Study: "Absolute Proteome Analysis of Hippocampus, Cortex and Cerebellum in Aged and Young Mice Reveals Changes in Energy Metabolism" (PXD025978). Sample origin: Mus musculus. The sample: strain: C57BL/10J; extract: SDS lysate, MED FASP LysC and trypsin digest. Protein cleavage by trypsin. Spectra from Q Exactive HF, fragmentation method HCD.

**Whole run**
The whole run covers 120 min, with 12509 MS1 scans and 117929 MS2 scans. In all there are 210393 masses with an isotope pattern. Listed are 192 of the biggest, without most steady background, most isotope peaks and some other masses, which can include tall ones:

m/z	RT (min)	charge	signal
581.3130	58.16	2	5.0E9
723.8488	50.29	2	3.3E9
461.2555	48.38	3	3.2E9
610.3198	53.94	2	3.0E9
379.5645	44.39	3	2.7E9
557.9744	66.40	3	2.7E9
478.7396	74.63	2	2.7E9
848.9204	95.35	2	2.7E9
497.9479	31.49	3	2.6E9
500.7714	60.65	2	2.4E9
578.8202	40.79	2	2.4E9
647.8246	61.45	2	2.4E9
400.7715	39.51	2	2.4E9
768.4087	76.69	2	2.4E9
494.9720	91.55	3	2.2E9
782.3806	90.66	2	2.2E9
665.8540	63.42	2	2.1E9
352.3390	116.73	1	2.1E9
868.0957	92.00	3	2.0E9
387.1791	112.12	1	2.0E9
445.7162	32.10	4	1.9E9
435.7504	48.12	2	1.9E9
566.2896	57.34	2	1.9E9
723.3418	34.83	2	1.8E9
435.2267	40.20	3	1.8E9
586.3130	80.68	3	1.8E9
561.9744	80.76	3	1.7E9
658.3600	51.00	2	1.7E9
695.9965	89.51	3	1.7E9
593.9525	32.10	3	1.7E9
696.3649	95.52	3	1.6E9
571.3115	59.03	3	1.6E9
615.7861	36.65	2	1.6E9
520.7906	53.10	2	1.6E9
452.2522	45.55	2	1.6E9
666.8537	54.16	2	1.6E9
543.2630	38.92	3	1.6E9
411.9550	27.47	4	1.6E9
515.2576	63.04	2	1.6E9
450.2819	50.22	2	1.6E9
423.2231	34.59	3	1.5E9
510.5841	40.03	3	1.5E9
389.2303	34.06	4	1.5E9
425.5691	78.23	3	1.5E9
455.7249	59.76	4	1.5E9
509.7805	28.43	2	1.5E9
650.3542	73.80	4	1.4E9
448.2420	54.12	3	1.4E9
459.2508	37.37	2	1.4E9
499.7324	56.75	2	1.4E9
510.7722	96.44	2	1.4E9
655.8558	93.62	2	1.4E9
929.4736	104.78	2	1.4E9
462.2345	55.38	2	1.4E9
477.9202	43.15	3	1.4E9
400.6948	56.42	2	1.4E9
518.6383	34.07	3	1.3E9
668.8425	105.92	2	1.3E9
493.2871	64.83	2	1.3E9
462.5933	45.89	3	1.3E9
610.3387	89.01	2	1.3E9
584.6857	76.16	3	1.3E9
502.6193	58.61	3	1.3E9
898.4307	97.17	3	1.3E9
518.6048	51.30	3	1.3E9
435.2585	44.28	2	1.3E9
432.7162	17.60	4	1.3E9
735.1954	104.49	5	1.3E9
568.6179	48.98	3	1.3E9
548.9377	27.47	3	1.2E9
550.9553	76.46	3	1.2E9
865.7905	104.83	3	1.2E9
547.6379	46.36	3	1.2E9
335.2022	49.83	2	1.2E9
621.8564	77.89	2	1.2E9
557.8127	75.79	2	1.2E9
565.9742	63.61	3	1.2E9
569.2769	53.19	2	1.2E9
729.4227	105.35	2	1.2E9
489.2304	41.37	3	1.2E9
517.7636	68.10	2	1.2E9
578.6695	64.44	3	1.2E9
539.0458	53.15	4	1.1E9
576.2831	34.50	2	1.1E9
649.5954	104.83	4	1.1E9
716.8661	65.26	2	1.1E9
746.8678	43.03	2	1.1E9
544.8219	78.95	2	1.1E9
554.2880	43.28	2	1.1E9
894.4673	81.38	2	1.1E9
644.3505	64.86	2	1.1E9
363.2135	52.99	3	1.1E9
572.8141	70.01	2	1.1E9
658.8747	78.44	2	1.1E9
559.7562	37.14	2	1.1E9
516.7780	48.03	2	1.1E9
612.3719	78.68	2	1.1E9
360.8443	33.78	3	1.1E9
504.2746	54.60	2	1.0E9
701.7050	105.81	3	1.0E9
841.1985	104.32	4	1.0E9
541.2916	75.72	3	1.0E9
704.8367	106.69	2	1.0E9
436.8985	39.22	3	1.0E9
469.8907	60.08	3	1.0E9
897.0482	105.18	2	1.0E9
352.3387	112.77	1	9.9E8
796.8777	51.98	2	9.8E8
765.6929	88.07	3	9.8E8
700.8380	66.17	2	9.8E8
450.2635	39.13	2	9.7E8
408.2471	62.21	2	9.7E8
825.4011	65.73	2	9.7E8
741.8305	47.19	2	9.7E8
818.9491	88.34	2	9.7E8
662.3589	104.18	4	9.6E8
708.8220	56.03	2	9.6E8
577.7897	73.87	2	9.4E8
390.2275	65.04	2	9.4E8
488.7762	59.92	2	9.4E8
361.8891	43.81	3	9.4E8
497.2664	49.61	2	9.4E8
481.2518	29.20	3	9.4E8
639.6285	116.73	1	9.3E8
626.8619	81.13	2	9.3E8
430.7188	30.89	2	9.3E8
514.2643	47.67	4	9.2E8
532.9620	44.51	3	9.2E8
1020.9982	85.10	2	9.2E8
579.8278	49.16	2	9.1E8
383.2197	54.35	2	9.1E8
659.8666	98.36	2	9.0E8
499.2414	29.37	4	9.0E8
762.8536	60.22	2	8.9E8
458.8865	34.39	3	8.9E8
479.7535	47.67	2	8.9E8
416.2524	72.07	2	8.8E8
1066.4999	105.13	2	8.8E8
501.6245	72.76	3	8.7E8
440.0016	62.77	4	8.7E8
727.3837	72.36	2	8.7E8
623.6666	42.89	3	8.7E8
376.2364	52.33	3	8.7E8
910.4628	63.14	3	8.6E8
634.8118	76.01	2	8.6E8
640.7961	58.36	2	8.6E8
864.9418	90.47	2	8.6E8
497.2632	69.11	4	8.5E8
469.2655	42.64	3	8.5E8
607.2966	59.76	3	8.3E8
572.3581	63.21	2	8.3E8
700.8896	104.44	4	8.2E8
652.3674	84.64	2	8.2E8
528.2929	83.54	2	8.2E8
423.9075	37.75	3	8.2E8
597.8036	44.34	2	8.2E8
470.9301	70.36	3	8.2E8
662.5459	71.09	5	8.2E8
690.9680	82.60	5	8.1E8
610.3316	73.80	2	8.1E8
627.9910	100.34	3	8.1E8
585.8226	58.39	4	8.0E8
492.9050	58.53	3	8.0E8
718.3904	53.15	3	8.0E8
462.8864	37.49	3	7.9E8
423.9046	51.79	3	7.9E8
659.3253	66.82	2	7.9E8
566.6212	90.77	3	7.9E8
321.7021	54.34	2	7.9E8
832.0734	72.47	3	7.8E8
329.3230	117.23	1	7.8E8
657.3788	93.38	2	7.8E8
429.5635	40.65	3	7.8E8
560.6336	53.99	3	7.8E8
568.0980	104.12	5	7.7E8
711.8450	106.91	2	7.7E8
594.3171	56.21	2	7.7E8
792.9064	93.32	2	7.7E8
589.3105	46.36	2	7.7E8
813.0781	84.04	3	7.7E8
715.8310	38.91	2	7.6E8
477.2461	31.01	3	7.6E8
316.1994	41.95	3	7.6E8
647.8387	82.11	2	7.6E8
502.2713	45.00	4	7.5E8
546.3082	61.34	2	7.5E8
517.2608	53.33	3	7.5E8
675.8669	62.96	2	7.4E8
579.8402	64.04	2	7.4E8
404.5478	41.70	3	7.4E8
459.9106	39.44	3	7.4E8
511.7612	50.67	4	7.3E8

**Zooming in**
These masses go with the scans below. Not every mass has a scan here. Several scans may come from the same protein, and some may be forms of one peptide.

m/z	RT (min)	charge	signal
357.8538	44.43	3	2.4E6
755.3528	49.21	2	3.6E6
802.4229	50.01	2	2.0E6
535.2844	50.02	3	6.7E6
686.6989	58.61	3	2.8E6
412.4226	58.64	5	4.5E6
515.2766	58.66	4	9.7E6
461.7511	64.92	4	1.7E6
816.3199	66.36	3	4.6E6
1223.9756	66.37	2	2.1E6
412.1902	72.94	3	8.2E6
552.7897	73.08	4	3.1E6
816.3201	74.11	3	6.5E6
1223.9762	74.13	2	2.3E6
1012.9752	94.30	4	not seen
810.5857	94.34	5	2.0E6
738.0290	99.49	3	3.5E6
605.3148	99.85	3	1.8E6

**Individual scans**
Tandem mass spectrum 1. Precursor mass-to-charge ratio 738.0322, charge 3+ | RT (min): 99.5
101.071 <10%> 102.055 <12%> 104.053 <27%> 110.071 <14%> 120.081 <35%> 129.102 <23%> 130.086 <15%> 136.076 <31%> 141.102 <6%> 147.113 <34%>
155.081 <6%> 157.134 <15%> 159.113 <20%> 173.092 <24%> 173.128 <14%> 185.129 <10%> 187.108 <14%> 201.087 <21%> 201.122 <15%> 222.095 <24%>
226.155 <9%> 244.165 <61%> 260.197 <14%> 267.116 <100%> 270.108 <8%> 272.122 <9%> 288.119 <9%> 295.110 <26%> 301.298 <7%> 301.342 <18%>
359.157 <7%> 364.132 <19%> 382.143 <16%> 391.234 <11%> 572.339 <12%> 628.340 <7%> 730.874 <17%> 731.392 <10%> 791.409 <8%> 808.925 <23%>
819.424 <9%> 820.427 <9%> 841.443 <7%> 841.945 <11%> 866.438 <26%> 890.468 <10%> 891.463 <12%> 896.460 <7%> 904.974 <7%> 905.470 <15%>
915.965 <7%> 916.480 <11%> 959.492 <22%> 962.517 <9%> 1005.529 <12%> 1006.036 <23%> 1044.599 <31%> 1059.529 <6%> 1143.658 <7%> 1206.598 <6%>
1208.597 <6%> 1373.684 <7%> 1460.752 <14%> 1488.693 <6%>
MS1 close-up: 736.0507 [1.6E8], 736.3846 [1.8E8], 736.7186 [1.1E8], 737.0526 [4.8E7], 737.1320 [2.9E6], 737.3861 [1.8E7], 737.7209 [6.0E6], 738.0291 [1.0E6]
Interpretation: MYSVDGVSDDVPIRTWFPK (very strong)
From: NMDA receptor synaptonuclear signaling and neuronal migration factor (Nsmf, Q99NF2)
Identified fragments: 104.053 -> M immonium, 120.081 -> F immonium, 129.102 -> y1-H2O, 130.086 -> y1-NH3, 136.076 -> Y immonium, 147.113 -> y1, 159.113 -> internal SV-CO, 187.108 -> internal SV, 226.155 -> y2-H2O, 244.165 -> y2, 267.116 -> a2, 272.122 -> internal VDG, 295.110 -> b2, 359.157 -> internal SVDG, 364.132 -> b3-H2O, 382.143 -> b3, 391.234 -> y3, 572.339 -> y9^2, 730.874 -> y12^2, 808.925 -> y14^2, 866.438 -> y15^2, 915.965 -> y16^2, 959.492 -> y17^2, 1044.599 -> y8, 1143.658 -> y9, 1460.752 -> y12

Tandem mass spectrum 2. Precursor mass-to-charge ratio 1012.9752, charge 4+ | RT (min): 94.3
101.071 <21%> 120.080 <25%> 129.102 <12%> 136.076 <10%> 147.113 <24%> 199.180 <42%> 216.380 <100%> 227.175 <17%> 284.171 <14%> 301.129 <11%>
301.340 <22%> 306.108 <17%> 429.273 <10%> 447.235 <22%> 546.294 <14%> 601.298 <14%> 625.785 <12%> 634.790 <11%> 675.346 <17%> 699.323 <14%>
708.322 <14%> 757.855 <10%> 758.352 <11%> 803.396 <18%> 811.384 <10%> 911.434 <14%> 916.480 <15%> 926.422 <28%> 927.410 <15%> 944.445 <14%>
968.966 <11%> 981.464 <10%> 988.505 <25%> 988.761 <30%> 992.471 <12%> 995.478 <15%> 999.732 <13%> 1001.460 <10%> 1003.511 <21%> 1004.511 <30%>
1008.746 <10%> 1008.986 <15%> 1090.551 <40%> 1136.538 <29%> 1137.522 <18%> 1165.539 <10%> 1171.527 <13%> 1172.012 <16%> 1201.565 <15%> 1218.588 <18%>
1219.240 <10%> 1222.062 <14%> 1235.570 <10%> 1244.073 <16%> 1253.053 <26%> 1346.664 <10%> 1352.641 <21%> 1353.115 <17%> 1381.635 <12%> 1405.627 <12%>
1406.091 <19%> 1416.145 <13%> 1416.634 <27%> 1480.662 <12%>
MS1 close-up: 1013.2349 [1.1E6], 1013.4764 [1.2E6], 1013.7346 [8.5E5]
Interpretation: GPQLFHMDPSGTFVQCDARAIGSASEGAQSSLQEVYHK (very strong)
From: Proteasome subunit alpha type-5 (Psma5, Q9Z2U1)
Identified fragments: 101.071 -> Q immonium, 120.080 -> F immonium, 129.102 -> y1-H2O, 136.076 -> Y immonium, 147.113 -> y1, 284.171 -> y2, 301.129 -> internal YH, 447.235 -> y3, 546.294 -> y4, 601.298 -> y10-NH3^2, 625.785 -> b12-H2O^2, 634.790 -> b12^2, 675.346 -> y5, 699.323 -> b13-H2O^2, 708.322 -> b13^2, 757.855 -> b14^2, 758.352 -> b14^2 isotope, 803.396 -> y6, 811.384 -> b7, 916.480 -> y7, 926.422 -> b8, 944.445 -> b28^3, 981.464 -> y19^2, 1003.511 -> y8, 1090.551 -> y9, 1136.538 -> b21^2, 1201.565 -> b35^3, 1218.588 -> y10, 1235.570 -> b24-NH3^2, 1244.073 -> b24^2, 1346.664 -> y12, 1416.145 -> b28^2

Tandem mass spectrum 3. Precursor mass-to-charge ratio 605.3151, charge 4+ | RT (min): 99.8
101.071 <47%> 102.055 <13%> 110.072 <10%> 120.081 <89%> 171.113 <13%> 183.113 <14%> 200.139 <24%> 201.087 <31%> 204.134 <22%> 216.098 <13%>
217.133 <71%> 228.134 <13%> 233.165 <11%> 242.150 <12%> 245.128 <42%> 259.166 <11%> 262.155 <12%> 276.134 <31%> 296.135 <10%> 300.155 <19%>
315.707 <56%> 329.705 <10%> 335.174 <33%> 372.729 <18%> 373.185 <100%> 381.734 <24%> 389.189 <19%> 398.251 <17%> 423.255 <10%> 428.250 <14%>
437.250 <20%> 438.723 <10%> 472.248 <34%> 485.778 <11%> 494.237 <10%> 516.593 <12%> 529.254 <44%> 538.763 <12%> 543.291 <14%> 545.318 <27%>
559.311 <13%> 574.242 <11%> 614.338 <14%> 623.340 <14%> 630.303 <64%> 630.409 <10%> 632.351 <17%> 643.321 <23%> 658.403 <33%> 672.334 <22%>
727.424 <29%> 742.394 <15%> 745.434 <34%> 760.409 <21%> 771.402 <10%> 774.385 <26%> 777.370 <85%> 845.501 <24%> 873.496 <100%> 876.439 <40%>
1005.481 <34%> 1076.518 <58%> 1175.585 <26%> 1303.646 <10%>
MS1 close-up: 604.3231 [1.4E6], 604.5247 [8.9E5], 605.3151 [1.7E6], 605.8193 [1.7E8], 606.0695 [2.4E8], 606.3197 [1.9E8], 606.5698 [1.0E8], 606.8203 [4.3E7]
Interpretation: no reliable match
Part of the spectrum fits: IQRFLSQPFQVAEVFTGHMGK, charge 4, m/z 605.82; its peaks: 204.134 -> y2, 242.150 -> b2, 335.174 -> y3, 398.251 -> b3, 529.254 -> y5, 545.318 -> b4, 630.303 -> y6, 658.403 -> b5, 745.434 -> b6, 777.370 -> y7, 873.496 -> b7, 876.439 -> y8, 1005.481 -> y9, 1076.518 -> y10, 1175.585 -> y11, 1303.646 -> y12

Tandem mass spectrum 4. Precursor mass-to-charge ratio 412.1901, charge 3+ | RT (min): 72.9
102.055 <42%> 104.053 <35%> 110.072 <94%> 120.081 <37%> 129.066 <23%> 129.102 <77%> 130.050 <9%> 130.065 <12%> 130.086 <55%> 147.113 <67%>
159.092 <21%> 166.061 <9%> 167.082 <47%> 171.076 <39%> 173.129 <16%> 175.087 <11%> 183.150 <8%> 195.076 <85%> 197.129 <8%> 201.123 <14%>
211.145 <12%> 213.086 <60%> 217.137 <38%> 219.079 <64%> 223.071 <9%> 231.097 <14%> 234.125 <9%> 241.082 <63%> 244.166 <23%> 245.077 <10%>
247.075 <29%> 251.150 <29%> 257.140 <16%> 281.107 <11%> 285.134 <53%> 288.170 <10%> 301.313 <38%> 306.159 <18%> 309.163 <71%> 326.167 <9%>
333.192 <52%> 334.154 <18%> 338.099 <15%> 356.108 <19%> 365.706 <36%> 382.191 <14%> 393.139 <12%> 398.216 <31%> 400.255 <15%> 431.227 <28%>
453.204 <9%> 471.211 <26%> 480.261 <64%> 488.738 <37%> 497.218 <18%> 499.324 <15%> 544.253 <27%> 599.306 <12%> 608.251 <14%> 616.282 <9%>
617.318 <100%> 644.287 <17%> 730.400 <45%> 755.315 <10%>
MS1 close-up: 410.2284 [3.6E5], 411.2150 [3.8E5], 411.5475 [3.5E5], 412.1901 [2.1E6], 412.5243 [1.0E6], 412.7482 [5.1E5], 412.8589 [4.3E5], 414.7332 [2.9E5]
Interpretation: EEDMIHFWK (very strong)
From: NMDA receptor synaptonuclear signaling and neuronal migration factor (Nsmf, Q99NF2)
Identified fragments: 102.055 -> a1, 104.053 -> M immonium, 110.072 -> H immonium, 120.081 -> F immonium, 129.102 -> y1-H2O, 130.086 -> y1-NH3, 147.113 -> y1, 159.092 -> W immonium, 219.079 -> internal DM-CO, 231.097 -> a2, 241.082 -> b2-H2O, 245.077 -> internal ED, 247.075 -> internal DM, 251.150 -> internal IH, 257.140 -> internal HF-CO, 285.134 -> internal HF, 306.159 -> internal FW-CO, 309.163 -> y4^2, 333.192 -> y2, 334.154 -> internal FW, 356.108 -> b3-H2O, 365.706 -> y5^2, 382.191 -> internal MIH, 398.216 -> internal IHF, 431.227 -> y6^2, 471.211 -> internal HFW, 480.261 -> y3, 488.738 -> y7^2, 497.218 -> internal DMIH, 544.253 -> y8-H2O^2, 599.306 -> y4-H2O, 617.318 -> y4, 730.400 -> y5

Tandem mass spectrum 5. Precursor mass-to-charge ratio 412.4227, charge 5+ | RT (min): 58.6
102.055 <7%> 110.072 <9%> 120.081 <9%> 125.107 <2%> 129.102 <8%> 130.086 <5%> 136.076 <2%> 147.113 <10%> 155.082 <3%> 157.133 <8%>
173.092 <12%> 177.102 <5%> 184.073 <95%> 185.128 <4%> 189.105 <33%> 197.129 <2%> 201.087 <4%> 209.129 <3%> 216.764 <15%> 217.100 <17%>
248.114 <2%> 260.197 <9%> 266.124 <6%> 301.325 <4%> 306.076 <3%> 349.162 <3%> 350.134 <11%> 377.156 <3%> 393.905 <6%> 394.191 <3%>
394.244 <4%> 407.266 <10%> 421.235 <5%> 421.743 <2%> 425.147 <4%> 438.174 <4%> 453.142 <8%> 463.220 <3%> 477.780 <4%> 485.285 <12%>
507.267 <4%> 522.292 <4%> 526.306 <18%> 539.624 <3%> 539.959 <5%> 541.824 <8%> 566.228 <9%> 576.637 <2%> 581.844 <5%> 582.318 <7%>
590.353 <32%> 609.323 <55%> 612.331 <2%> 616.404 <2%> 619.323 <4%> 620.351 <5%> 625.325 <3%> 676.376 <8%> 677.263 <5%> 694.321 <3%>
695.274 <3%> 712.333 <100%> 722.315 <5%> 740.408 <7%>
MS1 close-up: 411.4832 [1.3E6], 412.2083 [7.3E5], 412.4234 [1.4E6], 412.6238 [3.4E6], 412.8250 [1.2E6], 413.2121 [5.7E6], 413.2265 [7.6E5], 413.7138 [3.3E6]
Interpretation: IAEGAHQGDPLSRYIFRK (very strong)
From: N-acetyl-D-glucosamine kinase (Nagk, Q9QZ08)
Identified fragments: 102.055 -> E immonium, 110.072 -> H immonium, 120.081 -> F immonium, 129.102 -> y1-H2O, 130.086 -> y1-NH3, 136.076 -> Y immonium, 147.113 -> y1, 157.133 -> a2, 185.128 -> b2, 266.124 -> internal GAH, 393.905 -> y9^3, 438.174 -> internal HQGD, 485.285 -> y7^2, 539.624 -> y13^3, 539.959 -> y13^3 isotope, 541.824 -> y8^2, 581.844 -> y9-NH3^2, 582.318 -> y15^3, 590.353 -> y9^2, 625.325 -> y16^3, 676.376 -> y11^2, 740.408 -> y12^2

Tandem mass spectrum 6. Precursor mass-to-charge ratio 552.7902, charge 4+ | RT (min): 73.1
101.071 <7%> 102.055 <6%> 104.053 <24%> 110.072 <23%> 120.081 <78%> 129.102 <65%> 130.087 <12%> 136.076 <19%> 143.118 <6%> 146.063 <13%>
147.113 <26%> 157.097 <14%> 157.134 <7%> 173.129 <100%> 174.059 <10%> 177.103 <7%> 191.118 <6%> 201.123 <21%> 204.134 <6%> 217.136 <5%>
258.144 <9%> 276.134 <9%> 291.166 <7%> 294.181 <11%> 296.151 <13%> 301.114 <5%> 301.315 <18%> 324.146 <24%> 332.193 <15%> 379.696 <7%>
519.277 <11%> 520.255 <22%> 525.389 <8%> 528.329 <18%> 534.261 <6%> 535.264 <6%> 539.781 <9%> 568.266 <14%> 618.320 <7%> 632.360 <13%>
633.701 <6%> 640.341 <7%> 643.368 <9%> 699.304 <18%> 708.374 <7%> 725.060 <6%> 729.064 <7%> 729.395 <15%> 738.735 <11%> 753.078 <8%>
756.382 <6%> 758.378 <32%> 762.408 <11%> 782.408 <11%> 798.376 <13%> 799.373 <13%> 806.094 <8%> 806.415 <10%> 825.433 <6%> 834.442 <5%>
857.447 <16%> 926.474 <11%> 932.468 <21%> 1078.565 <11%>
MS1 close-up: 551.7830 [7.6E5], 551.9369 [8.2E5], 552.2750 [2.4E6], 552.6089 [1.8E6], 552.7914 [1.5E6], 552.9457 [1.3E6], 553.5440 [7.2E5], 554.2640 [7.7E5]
Interpretation: SLGVSTTFHSLPNLNHELNK (strong)
From: Lysophospholipase-like protein 1 (Lyplal1, Q3UFF7)
Identified fragments: 102.055 -> E immonium, 110.072 -> H immonium, 120.081 -> F immonium, 129.102 -> y1-H2O, 130.087 -> y1-NH3, 147.113 -> y1, 173.129 -> a2, 201.123 -> b2, 258.144 -> b3, 539.781 -> y9^2, 640.341 -> y5, 708.374 -> y12^2, 926.474 -> y16^2, 1078.565 -> y9

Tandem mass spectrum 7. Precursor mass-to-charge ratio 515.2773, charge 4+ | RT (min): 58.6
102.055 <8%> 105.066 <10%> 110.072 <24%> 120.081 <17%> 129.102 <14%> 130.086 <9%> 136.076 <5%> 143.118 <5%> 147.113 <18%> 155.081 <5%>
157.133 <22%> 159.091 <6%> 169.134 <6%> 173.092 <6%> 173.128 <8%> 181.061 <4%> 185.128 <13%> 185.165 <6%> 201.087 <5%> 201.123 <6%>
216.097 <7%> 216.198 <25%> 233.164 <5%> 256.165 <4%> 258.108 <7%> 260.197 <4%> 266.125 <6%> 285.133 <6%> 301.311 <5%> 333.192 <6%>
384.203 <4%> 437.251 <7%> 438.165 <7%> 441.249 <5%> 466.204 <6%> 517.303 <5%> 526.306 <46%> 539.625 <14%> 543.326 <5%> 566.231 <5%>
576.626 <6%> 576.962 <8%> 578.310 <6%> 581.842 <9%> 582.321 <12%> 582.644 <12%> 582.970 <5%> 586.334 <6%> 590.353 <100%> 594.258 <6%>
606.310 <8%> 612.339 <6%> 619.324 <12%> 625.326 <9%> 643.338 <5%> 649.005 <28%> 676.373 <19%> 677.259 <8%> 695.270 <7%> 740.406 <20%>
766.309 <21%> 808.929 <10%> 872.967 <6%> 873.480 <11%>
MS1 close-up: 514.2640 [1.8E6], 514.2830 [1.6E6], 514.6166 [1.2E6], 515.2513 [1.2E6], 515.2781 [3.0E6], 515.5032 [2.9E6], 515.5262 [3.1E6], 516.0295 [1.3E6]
Same neutral mass as scan 5, in a different charge state and at about the same time. Recurring here: scan 5's b2, y1, y9^2, y11^2, y12^2, y13^3 and y16^3.
Interpretation: IAEGAHQGDPLSRYIFRK (strong)
From: N-acetyl-D-glucosamine kinase (Nagk, Q9QZ08)
Identified fragments: 102.055 -> E immonium, 110.072 -> H immonium, 120.081 -> F immonium, 129.102 -> y1-H2O, 130.086 -> y1-NH3, 136.076 -> Y immonium, 147.113 -> y1, 157.133 -> a2, 173.092 -> internal AE-CO, 173.128 -> internal LS-CO, 185.128 -> b2, 201.087 -> internal AE, 201.123 -> internal LS, 258.108 -> internal AEG, 266.125 -> internal HQ, 539.625 -> y13^3, 581.842 -> y9-NH3^2, 590.353 -> y9^2, 625.326 -> y16^3, 649.005 -> y17^3, 676.373 -> y11^2, 740.406 -> y12^2, 808.929 -> y13^2, 872.967 -> y15^2

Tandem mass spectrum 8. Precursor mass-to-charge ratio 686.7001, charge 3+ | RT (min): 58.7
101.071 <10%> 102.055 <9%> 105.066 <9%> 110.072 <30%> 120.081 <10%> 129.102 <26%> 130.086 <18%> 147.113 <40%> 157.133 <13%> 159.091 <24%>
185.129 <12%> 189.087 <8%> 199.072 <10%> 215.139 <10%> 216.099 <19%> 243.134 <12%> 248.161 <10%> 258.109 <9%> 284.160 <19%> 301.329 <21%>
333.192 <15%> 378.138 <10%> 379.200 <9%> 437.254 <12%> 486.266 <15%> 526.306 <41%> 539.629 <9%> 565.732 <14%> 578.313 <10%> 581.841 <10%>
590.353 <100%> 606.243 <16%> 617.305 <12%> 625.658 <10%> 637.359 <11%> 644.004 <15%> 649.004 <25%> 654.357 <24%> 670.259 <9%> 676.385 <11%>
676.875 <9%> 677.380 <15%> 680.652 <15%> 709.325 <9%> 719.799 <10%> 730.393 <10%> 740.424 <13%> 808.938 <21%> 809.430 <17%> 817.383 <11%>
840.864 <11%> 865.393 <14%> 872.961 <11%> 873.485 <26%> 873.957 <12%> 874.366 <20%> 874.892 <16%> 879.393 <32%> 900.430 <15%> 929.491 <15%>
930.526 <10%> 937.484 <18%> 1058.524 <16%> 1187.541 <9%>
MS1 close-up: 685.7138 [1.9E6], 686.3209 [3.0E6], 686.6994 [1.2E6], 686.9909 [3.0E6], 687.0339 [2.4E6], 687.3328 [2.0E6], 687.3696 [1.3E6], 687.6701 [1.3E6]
The same neutral mass as scan 5, in a different charge state and at about the same time. The peaks in common include that scan's b2, y1, y9^2 and y11^2.
Interpretation: IAEGAHQGDPLSRYIFRK (strong)
From: N-acetyl-D-glucosamine kinase (Nagk, Q9QZ08)
Identified fragments: 101.071 -> Q immonium, 102.055 -> E immonium, 110.072 -> H immonium, 120.081 -> F immonium, 129.102 -> y1-H2O, 130.086 -> y1-NH3, 147.113 -> y1, 157.133 -> a2, 185.129 -> b2, 258.109 -> internal AEG, 581.841 -> y9-NH3^2, 590.353 -> y9^2, 649.004 -> y17^3, 676.385 -> y11^2, 808.938 -> y13^2, 872.961 -> y15^2, 879.393 -> b9, 937.484 -> y16^2

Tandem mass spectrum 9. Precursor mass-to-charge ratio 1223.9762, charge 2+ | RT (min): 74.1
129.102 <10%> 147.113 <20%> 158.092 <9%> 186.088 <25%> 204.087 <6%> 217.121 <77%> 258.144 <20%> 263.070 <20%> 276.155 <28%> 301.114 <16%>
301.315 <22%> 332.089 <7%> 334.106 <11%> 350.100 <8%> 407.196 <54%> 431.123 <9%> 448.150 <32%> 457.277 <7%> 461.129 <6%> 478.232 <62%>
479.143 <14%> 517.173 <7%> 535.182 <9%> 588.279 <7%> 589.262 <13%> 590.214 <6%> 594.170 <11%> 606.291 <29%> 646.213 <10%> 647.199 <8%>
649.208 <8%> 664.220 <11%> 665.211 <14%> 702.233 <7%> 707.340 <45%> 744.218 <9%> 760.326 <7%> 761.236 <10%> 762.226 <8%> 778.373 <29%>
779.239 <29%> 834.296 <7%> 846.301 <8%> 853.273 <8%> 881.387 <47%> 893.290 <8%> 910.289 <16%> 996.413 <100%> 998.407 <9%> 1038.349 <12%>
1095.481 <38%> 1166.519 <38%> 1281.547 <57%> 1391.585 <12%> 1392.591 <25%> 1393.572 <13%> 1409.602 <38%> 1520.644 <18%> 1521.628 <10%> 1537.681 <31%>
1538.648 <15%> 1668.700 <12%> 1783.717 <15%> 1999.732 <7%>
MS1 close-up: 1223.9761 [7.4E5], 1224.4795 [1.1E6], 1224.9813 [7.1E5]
Interpretation: NADM[Oxidation]SEDMQQDAVDCATQAMEK (very strong)
From: Dynein light chain 2, cytoplasmic (Dynll2, Q9D0M5)
Identified fragments: 129.102 -> y1-H2O, 147.113 -> y1, 158.092 -> a2, 186.088 -> b2, 258.144 -> y2-H2O, 263.070 -> internal DM[Oxidation], 276.155 -> y2, 301.114 -> b3, 332.089 -> internal DM[Oxidation]S-H2O, 334.106 -> internal ADM[Oxidation], 350.100 -> internal DM[Oxidation]S, 407.196 -> y3, 431.123 -> b4-NH3, 448.150 -> b4, 478.232 -> y4, 479.143 -> internal DM[Oxidation]SE, 517.173 -> b5-H2O, 535.182 -> b5, 588.279 -> y5-H2O, 589.262 -> y5-NH3, 606.291 -> y5, 646.213 -> b6-H2O, 647.199 -> b6-NH3, 664.220 -> b6, 707.340 -> y6, 760.326 -> y14-H2O^2, 761.236 -> b7-H2O, 762.226 -> b7-NH3, 778.373 -> y7, 881.387 -> y8, 910.289 -> b8, 996.413 -> y9, 1038.349 -> b9, 1095.481 -> y10, 1166.519 -> y11, 1281.547 -> y12, 1391.585 -> y13-H2O, 1409.602 -> y13, 1520.644 -> y14-NH3, 1668.700 -> y15, 1783.717 -> y16

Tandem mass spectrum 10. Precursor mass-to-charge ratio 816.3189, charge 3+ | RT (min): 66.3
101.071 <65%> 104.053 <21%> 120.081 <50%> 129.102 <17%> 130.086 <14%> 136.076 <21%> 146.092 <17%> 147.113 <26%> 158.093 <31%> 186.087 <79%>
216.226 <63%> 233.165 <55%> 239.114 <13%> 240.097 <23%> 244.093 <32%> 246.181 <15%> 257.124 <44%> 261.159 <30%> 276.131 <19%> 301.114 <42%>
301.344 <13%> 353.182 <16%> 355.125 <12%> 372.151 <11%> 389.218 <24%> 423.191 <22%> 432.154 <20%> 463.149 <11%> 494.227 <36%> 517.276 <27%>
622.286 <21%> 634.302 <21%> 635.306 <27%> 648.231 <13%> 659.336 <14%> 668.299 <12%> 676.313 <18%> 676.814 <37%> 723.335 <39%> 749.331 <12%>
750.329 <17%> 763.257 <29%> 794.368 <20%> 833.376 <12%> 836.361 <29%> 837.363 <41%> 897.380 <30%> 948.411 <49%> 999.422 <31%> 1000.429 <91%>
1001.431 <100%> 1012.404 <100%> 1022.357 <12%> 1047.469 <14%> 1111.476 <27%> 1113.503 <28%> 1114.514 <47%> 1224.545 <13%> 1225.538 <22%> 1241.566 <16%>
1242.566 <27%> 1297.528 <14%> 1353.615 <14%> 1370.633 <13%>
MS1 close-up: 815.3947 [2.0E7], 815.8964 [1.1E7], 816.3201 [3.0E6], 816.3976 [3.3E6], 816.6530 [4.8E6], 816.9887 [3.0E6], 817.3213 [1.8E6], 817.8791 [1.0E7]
Same neutral mass as scan 9, in a different charge state, but 8 min earlier. A modification may sit on another residue here, which would move the fragments between the two sites. Recurring here: scan 9's b2, b3 and y1.
Interpretation: NADMSEDMQQDAVDCATQAM[Oxidation]EK (very strong)
From: Dynein light chain 2, cytoplasmic (Dynll2, Q9D0M5)
Identified fragments: 101.071 -> Q immonium, 104.053 -> M immonium, 129.102 -> y1-H2O, 130.086 -> y1-NH3, 147.113 -> y1, 158.093 -> a2, 186.087 -> b2, 301.114 -> b3, 372.151 -> internal QQD, 423.191 -> y3, 432.154 -> b4, 463.149 -> internal DMSE, 494.227 -> y4, 622.286 -> y5, 648.231 -> b6, 659.336 -> y6-CH4SO, 723.335 -> y6, 763.257 -> b7, 794.368 -> y7, 833.376 -> y8-CH4SO, 897.380 -> y8, 948.411 -> y9-CH4SO, 1012.404 -> y9, 1022.357 -> b9, 1111.476 -> y10, 1297.528 -> y12
Probable second peptide in the scan: LFQQIYSDGSDEVK, charge 2, m/z 814.89; its peaks: 246.181 -> y2, 261.159 -> b2, 389.218 -> b3, 517.276 -> b4, 634.302 -> y6, 749.331 -> y7, 836.361 -> y8, 999.422 -> y9

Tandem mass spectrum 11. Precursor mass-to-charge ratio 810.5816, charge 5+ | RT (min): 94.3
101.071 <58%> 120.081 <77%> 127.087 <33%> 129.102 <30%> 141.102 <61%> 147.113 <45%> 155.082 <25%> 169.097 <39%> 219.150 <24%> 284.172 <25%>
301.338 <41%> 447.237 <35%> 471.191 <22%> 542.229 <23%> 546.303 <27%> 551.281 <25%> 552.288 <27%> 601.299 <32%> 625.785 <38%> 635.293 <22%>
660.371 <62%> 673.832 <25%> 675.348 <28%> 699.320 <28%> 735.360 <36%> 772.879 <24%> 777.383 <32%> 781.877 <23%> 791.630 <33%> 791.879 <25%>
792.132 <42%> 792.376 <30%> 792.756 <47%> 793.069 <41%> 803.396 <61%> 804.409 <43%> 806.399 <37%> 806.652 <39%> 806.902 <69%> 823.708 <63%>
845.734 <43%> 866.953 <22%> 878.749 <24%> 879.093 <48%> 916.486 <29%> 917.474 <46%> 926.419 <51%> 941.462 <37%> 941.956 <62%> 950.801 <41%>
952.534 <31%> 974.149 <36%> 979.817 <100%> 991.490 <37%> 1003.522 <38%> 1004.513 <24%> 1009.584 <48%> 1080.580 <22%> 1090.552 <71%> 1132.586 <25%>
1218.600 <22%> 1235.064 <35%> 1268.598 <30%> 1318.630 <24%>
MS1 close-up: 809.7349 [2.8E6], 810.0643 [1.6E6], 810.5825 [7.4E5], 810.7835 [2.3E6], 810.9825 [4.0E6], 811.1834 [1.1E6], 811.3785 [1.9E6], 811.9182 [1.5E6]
The same neutral mass as scan 2, in a different charge state and at about the same time. Recurring here: scan 2's y3, y4, y5, y6, y7, y8, y9 and y10.
Interpretation: GPQLFHMDPSGTFVQCDARAIGSASEGAQSSLQEVYHK (strong)
From: Proteasome subunit alpha type-5 (Psma5, Q9Z2U1)
Identified fragments: 101.071 -> Q immonium, 120.081 -> F immonium, 127.087 -> a2, 129.102 -> y1-H2O, 147.113 -> y1, 155.082 -> b2, 284.172 -> y2, 447.237 -> y3, 546.303 -> y4, 601.299 -> y10-NH3^2, 625.785 -> b12-H2O^2, 673.832 -> y12^2, 675.348 -> y5, 699.320 -> b13-H2O^2, 772.879 -> y14-H2O^2, 781.877 -> y14^2, 803.396 -> y6, 845.734 -> y24^3, 878.749 -> y25^3, 916.486 -> y7, 926.419 -> b8, 1003.522 -> y8, 1090.552 -> y9, 1218.600 -> y10, 1235.064 -> b24-H2O^2

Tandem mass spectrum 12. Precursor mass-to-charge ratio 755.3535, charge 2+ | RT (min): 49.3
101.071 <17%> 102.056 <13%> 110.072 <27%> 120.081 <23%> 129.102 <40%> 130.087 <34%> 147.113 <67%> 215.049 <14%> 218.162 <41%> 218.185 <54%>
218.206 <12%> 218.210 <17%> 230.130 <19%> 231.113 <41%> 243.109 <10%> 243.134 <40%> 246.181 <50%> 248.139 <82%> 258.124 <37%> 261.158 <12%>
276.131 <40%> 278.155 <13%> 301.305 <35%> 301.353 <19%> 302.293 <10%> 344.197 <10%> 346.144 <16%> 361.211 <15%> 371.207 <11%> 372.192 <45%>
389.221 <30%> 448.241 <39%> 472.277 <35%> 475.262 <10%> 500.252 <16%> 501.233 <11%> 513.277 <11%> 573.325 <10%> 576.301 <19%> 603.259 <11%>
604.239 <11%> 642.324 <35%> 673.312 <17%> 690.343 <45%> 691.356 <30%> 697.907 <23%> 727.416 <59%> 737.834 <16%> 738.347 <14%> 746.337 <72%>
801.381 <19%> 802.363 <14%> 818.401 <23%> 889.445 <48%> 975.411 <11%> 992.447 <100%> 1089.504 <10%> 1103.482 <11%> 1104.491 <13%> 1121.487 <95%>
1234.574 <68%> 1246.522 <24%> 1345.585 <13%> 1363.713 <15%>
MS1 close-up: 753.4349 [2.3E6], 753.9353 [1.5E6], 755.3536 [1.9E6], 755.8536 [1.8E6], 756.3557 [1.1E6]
Interpretation: QFLECAQNQSDVK (very strong)
From: Coiled-coil-helix-coiled-coil-helix domain-containing protein 2 (Chchd2, Q9D1L0)
Identified fragments: 101.071 -> a1, 102.056 -> E immonium, 120.081 -> F immonium, 129.102 -> y1-H2O, 130.087 -> y1-NH3, 147.113 -> y1, 243.109 -> internal QN, 243.134 -> internal LE, 246.181 -> y2, 248.139 -> a2, 258.124 -> b2-H2O, 261.158 -> internal FL, 276.131 -> b2, 346.144 -> internal LEC, 361.211 -> y3, 371.207 -> b3-H2O, 372.192 -> b3-NH3, 389.221 -> b3, 448.241 -> y4, 500.252 -> b4-H2O, 501.233 -> b4-NH3, 576.301 -> y5, 603.259 -> b5-H2O, 604.239 -> b5-NH3, 673.312 -> y6-NH3, 690.343 -> y6, 801.381 -> y7-NH3, 802.363 -> b7-H2O, 818.401 -> y7, 889.445 -> y8, 975.411 -> y9-NH3, 992.447 -> y9, 1103.482 -> y10-H2O, 1104.491 -> y10-H2O isotope, 1121.487 -> y10, 1234.574 -> y11, 1246.522 -> b11-H2O, 1345.585 -> b12-H2O

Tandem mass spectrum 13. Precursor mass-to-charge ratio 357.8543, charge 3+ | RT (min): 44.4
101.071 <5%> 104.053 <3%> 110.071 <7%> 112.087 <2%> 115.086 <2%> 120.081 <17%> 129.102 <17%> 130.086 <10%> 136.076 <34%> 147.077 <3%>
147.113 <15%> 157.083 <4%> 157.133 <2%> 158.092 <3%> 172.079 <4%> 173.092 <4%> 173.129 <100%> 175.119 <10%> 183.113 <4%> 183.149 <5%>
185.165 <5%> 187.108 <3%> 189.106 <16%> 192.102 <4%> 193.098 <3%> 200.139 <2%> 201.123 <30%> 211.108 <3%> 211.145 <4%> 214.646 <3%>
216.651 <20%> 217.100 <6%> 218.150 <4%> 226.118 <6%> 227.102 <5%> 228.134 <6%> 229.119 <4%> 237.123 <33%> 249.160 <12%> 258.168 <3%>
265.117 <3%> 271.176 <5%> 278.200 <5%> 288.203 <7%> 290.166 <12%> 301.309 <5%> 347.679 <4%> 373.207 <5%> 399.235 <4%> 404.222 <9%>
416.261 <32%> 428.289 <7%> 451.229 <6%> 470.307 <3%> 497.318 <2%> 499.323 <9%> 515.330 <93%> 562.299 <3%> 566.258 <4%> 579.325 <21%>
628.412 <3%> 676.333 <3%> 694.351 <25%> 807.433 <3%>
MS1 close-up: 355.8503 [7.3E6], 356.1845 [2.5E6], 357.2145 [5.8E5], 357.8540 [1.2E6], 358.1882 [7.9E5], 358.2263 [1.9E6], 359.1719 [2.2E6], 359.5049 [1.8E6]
Interpretation: TYLDFREK (very strong)
From: Putative glutathione-specific gamma-glutamylcyclotransferase 2 (Chac2, Q9CQG1)
Identified fragments: 112.087 -> R-NH3 immonium, 120.081 -> F immonium, 129.102 -> y1-H2O, 130.086 -> y1-NH3, 136.076 -> Y immonium, 147.113 -> y1, 237.123 -> a2, 265.117 -> b2, 290.166 -> y4^2, 347.679 -> y5^2, 404.222 -> y6^2, 562.299 -> y4-NH3, 579.325 -> y4, 694.351 -> y5, 807.433 -> y6

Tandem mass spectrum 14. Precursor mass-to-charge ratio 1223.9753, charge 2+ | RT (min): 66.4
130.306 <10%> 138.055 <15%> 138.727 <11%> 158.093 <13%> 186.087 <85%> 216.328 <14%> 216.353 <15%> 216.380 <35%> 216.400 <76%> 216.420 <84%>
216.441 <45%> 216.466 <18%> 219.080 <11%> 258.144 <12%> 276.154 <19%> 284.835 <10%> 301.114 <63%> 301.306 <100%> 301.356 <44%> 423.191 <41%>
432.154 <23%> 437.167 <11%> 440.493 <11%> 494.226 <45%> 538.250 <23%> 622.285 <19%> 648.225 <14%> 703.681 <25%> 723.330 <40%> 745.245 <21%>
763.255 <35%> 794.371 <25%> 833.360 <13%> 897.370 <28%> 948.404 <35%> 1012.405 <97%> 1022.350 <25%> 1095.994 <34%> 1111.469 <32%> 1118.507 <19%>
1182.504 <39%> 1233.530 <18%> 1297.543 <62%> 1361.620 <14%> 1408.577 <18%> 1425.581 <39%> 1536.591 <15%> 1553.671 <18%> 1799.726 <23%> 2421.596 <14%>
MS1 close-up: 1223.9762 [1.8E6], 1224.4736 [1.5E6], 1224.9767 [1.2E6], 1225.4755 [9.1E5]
Same neutral mass as scan 10, at another charge and at about the same time. Shared peaks include that scan's y4, y5, y6, y7, y8, y9, y10 and y12.
Interpretation: NADMSEDMQQDAVDCATQAM[Oxidation]EK (very strong)
From: Dynein light chain 2, cytoplasmic (Dynll2, Q9D0M5)
Identified fragments: 158.093 -> a2, 186.087 -> b2, 219.080 -> internal MS, 258.144 -> y2-H2O, 276.154 -> y2, 301.114 -> b3, 423.191 -> y3, 432.154 -> b4, 494.226 -> y4, 622.285 -> y5, 648.225 -> b6, 723.330 -> y6, 745.245 -> b7-H2O, 763.255 -> b7, 794.371 -> y7, 897.370 -> y8, 948.404 -> y9-CH4SO, 1012.405 -> y9, 1022.350 -> b9, 1111.469 -> y10, 1118.507 -> y11-CH4SO, 1182.504 -> y11, 1233.530 -> y12-CH4SO, 1297.543 -> y12, 1408.577 -> y13-NH3, 1425.581 -> y13, 1553.671 -> y14, 1799.726 -> y16

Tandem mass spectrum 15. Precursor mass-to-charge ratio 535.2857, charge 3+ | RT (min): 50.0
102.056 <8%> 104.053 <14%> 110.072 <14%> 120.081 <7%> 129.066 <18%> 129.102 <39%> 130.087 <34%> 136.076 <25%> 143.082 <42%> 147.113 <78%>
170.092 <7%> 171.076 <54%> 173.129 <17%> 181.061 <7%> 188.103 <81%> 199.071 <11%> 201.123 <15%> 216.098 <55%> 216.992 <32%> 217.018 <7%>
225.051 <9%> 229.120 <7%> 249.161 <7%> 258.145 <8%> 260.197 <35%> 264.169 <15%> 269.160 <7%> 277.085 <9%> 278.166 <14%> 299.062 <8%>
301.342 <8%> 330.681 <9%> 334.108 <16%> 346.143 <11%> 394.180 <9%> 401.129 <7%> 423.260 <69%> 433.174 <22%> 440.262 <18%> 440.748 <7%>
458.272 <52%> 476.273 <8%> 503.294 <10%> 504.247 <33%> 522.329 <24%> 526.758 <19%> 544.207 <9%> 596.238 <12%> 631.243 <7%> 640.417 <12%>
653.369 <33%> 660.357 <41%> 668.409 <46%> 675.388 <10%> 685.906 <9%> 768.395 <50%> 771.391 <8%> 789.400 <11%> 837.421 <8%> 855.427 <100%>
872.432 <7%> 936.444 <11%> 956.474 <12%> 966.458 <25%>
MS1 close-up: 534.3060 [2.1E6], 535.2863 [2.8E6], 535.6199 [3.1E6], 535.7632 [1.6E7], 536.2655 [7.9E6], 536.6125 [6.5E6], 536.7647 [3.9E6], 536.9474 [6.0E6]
Interpretation: RITSPLM[Oxidation]EPSSIEK (very strong)
From: Proteasome subunit alpha type-5 (Psma5, Q9Z2U1)
Identified fragments: 102.056 -> E immonium, 104.053 -> M immonium, 129.102 -> y1-H2O, 130.087 -> y1-NH3, 147.113 -> y1, 258.145 -> y2-H2O, 269.160 -> b5-H2O^2, 278.166 -> b5^2, 330.681 -> y6^2, 440.262 -> b4-H2O, 458.272 -> b4, 476.273 -> y4, 640.417 -> a6, 660.357 -> y6, 668.409 -> b6, 771.391 -> y7-H2O, 789.400 -> y7, 872.432 -> y8-CH4SO
Probable second peptide in the scan: NTSDMVYLK, charge 2, m/z 535.76; its peaks: 216.098 -> b2, 260.197 -> y2, 423.260 -> y3, 522.329 -> y4, 653.369 -> y5, 768.395 -> y6, 855.427 -> y7, 956.474 -> y8

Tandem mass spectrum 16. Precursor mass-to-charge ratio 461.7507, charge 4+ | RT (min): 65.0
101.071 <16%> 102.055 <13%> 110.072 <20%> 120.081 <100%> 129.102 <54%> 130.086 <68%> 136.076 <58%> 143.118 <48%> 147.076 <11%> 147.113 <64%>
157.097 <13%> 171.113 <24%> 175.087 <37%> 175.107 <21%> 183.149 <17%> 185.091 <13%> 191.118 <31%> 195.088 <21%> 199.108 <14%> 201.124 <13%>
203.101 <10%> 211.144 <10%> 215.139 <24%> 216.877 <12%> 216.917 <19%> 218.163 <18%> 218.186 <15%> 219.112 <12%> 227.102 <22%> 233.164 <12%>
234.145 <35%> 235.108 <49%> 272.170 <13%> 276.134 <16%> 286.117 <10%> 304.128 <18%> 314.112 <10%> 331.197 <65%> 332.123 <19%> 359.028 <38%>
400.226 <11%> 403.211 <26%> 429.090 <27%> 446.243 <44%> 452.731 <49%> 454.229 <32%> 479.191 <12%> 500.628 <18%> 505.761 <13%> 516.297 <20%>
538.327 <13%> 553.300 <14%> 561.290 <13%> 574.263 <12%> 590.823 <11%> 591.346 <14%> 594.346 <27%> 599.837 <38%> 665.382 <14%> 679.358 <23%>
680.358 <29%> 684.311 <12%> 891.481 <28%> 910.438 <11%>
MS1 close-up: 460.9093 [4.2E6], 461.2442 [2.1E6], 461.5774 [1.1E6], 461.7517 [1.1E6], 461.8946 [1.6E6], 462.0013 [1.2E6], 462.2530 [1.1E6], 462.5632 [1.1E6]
Interpretation: AFGLEQPPLPEAPGRHK (strong)
From: NMDA receptor synaptonuclear signaling and neuronal migration factor (Nsmf, Q99NF2)
Identified fragments: 101.071 -> Q immonium, 102.055 -> E immonium, 110.072 -> H immonium, 120.081 -> F immonium, 129.102 -> y1-H2O, 130.086 -> y1-NH3, 147.113 -> y1, 191.118 -> a2, 219.112 -> b2, 276.134 -> b3, 400.226 -> y11^3, 446.243 -> y8^2, 594.346 -> y5, 599.837 -> y11^2, 665.382 -> y6, 891.481 -> y8

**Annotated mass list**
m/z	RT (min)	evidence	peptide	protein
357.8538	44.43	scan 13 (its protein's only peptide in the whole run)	TYLDFREK	Chac2 (rests on one peptide)
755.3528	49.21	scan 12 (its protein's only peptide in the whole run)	QFLECAQNQSDVK	Chchd2 (rests on one peptide)
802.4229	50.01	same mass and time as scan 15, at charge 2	RITSPLM[Oxidation]EPSSIEK	Psma5
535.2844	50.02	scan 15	RITSPLM[Oxidation]EPSSIEK	Psma5
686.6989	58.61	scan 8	IAEGAHQGDPLSRYIFRK	Nagk
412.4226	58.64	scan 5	IAEGAHQGDPLSRYIFRK	Nagk
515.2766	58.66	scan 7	IAEGAHQGDPLSRYIFRK	Nagk
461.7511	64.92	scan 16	AFGLEQPPLPEAPGRHK	Nsmf
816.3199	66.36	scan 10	NADMSEDMQQDAVDCATQAM[Oxidation]EK	Dynll2
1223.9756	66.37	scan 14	NADMSEDMQQDAVDCATQAM[Oxidation]EK	Dynll2
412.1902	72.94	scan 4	EEDMIHFWK	Nsmf
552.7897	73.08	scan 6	SLGVSTTFHSLPNLNHELNK	Lyplal1
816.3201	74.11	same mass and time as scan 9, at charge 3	NADM[Oxidation]SEDMQQDAVDCATQAMEK	Dynll2
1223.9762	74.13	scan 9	NADM[Oxidation]SEDMQQDAVDCATQAMEK	Dynll2
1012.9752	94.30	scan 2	GPQLFHMDPSGTFVQCDARAIGSASEGAQSSLQEVYHK	Psma5
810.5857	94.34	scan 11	GPQLFHMDPSGTFVQCDARAIGSASEGAQSSLQEVYHK	Psma5
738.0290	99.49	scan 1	MYSVDGVSDDVPIRTWFPK	Nsmf
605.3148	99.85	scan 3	unlabelled	-

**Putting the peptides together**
- Scans 1, 4 and 16: 3 peptides of NMDA receptor synaptonuclear signaling and neuronal migration factor (Nsmf, Q99NF2). These scans cover residues 183-199, 204-222 and 436-444 of its 532 residues.
- Scans 2, 11 and 15: 2 peptides of Proteasome subunit alpha type-5 (Psma5, Q9Z2U1). These scans cover residues 53-66 and 150-187 of its 241 residues.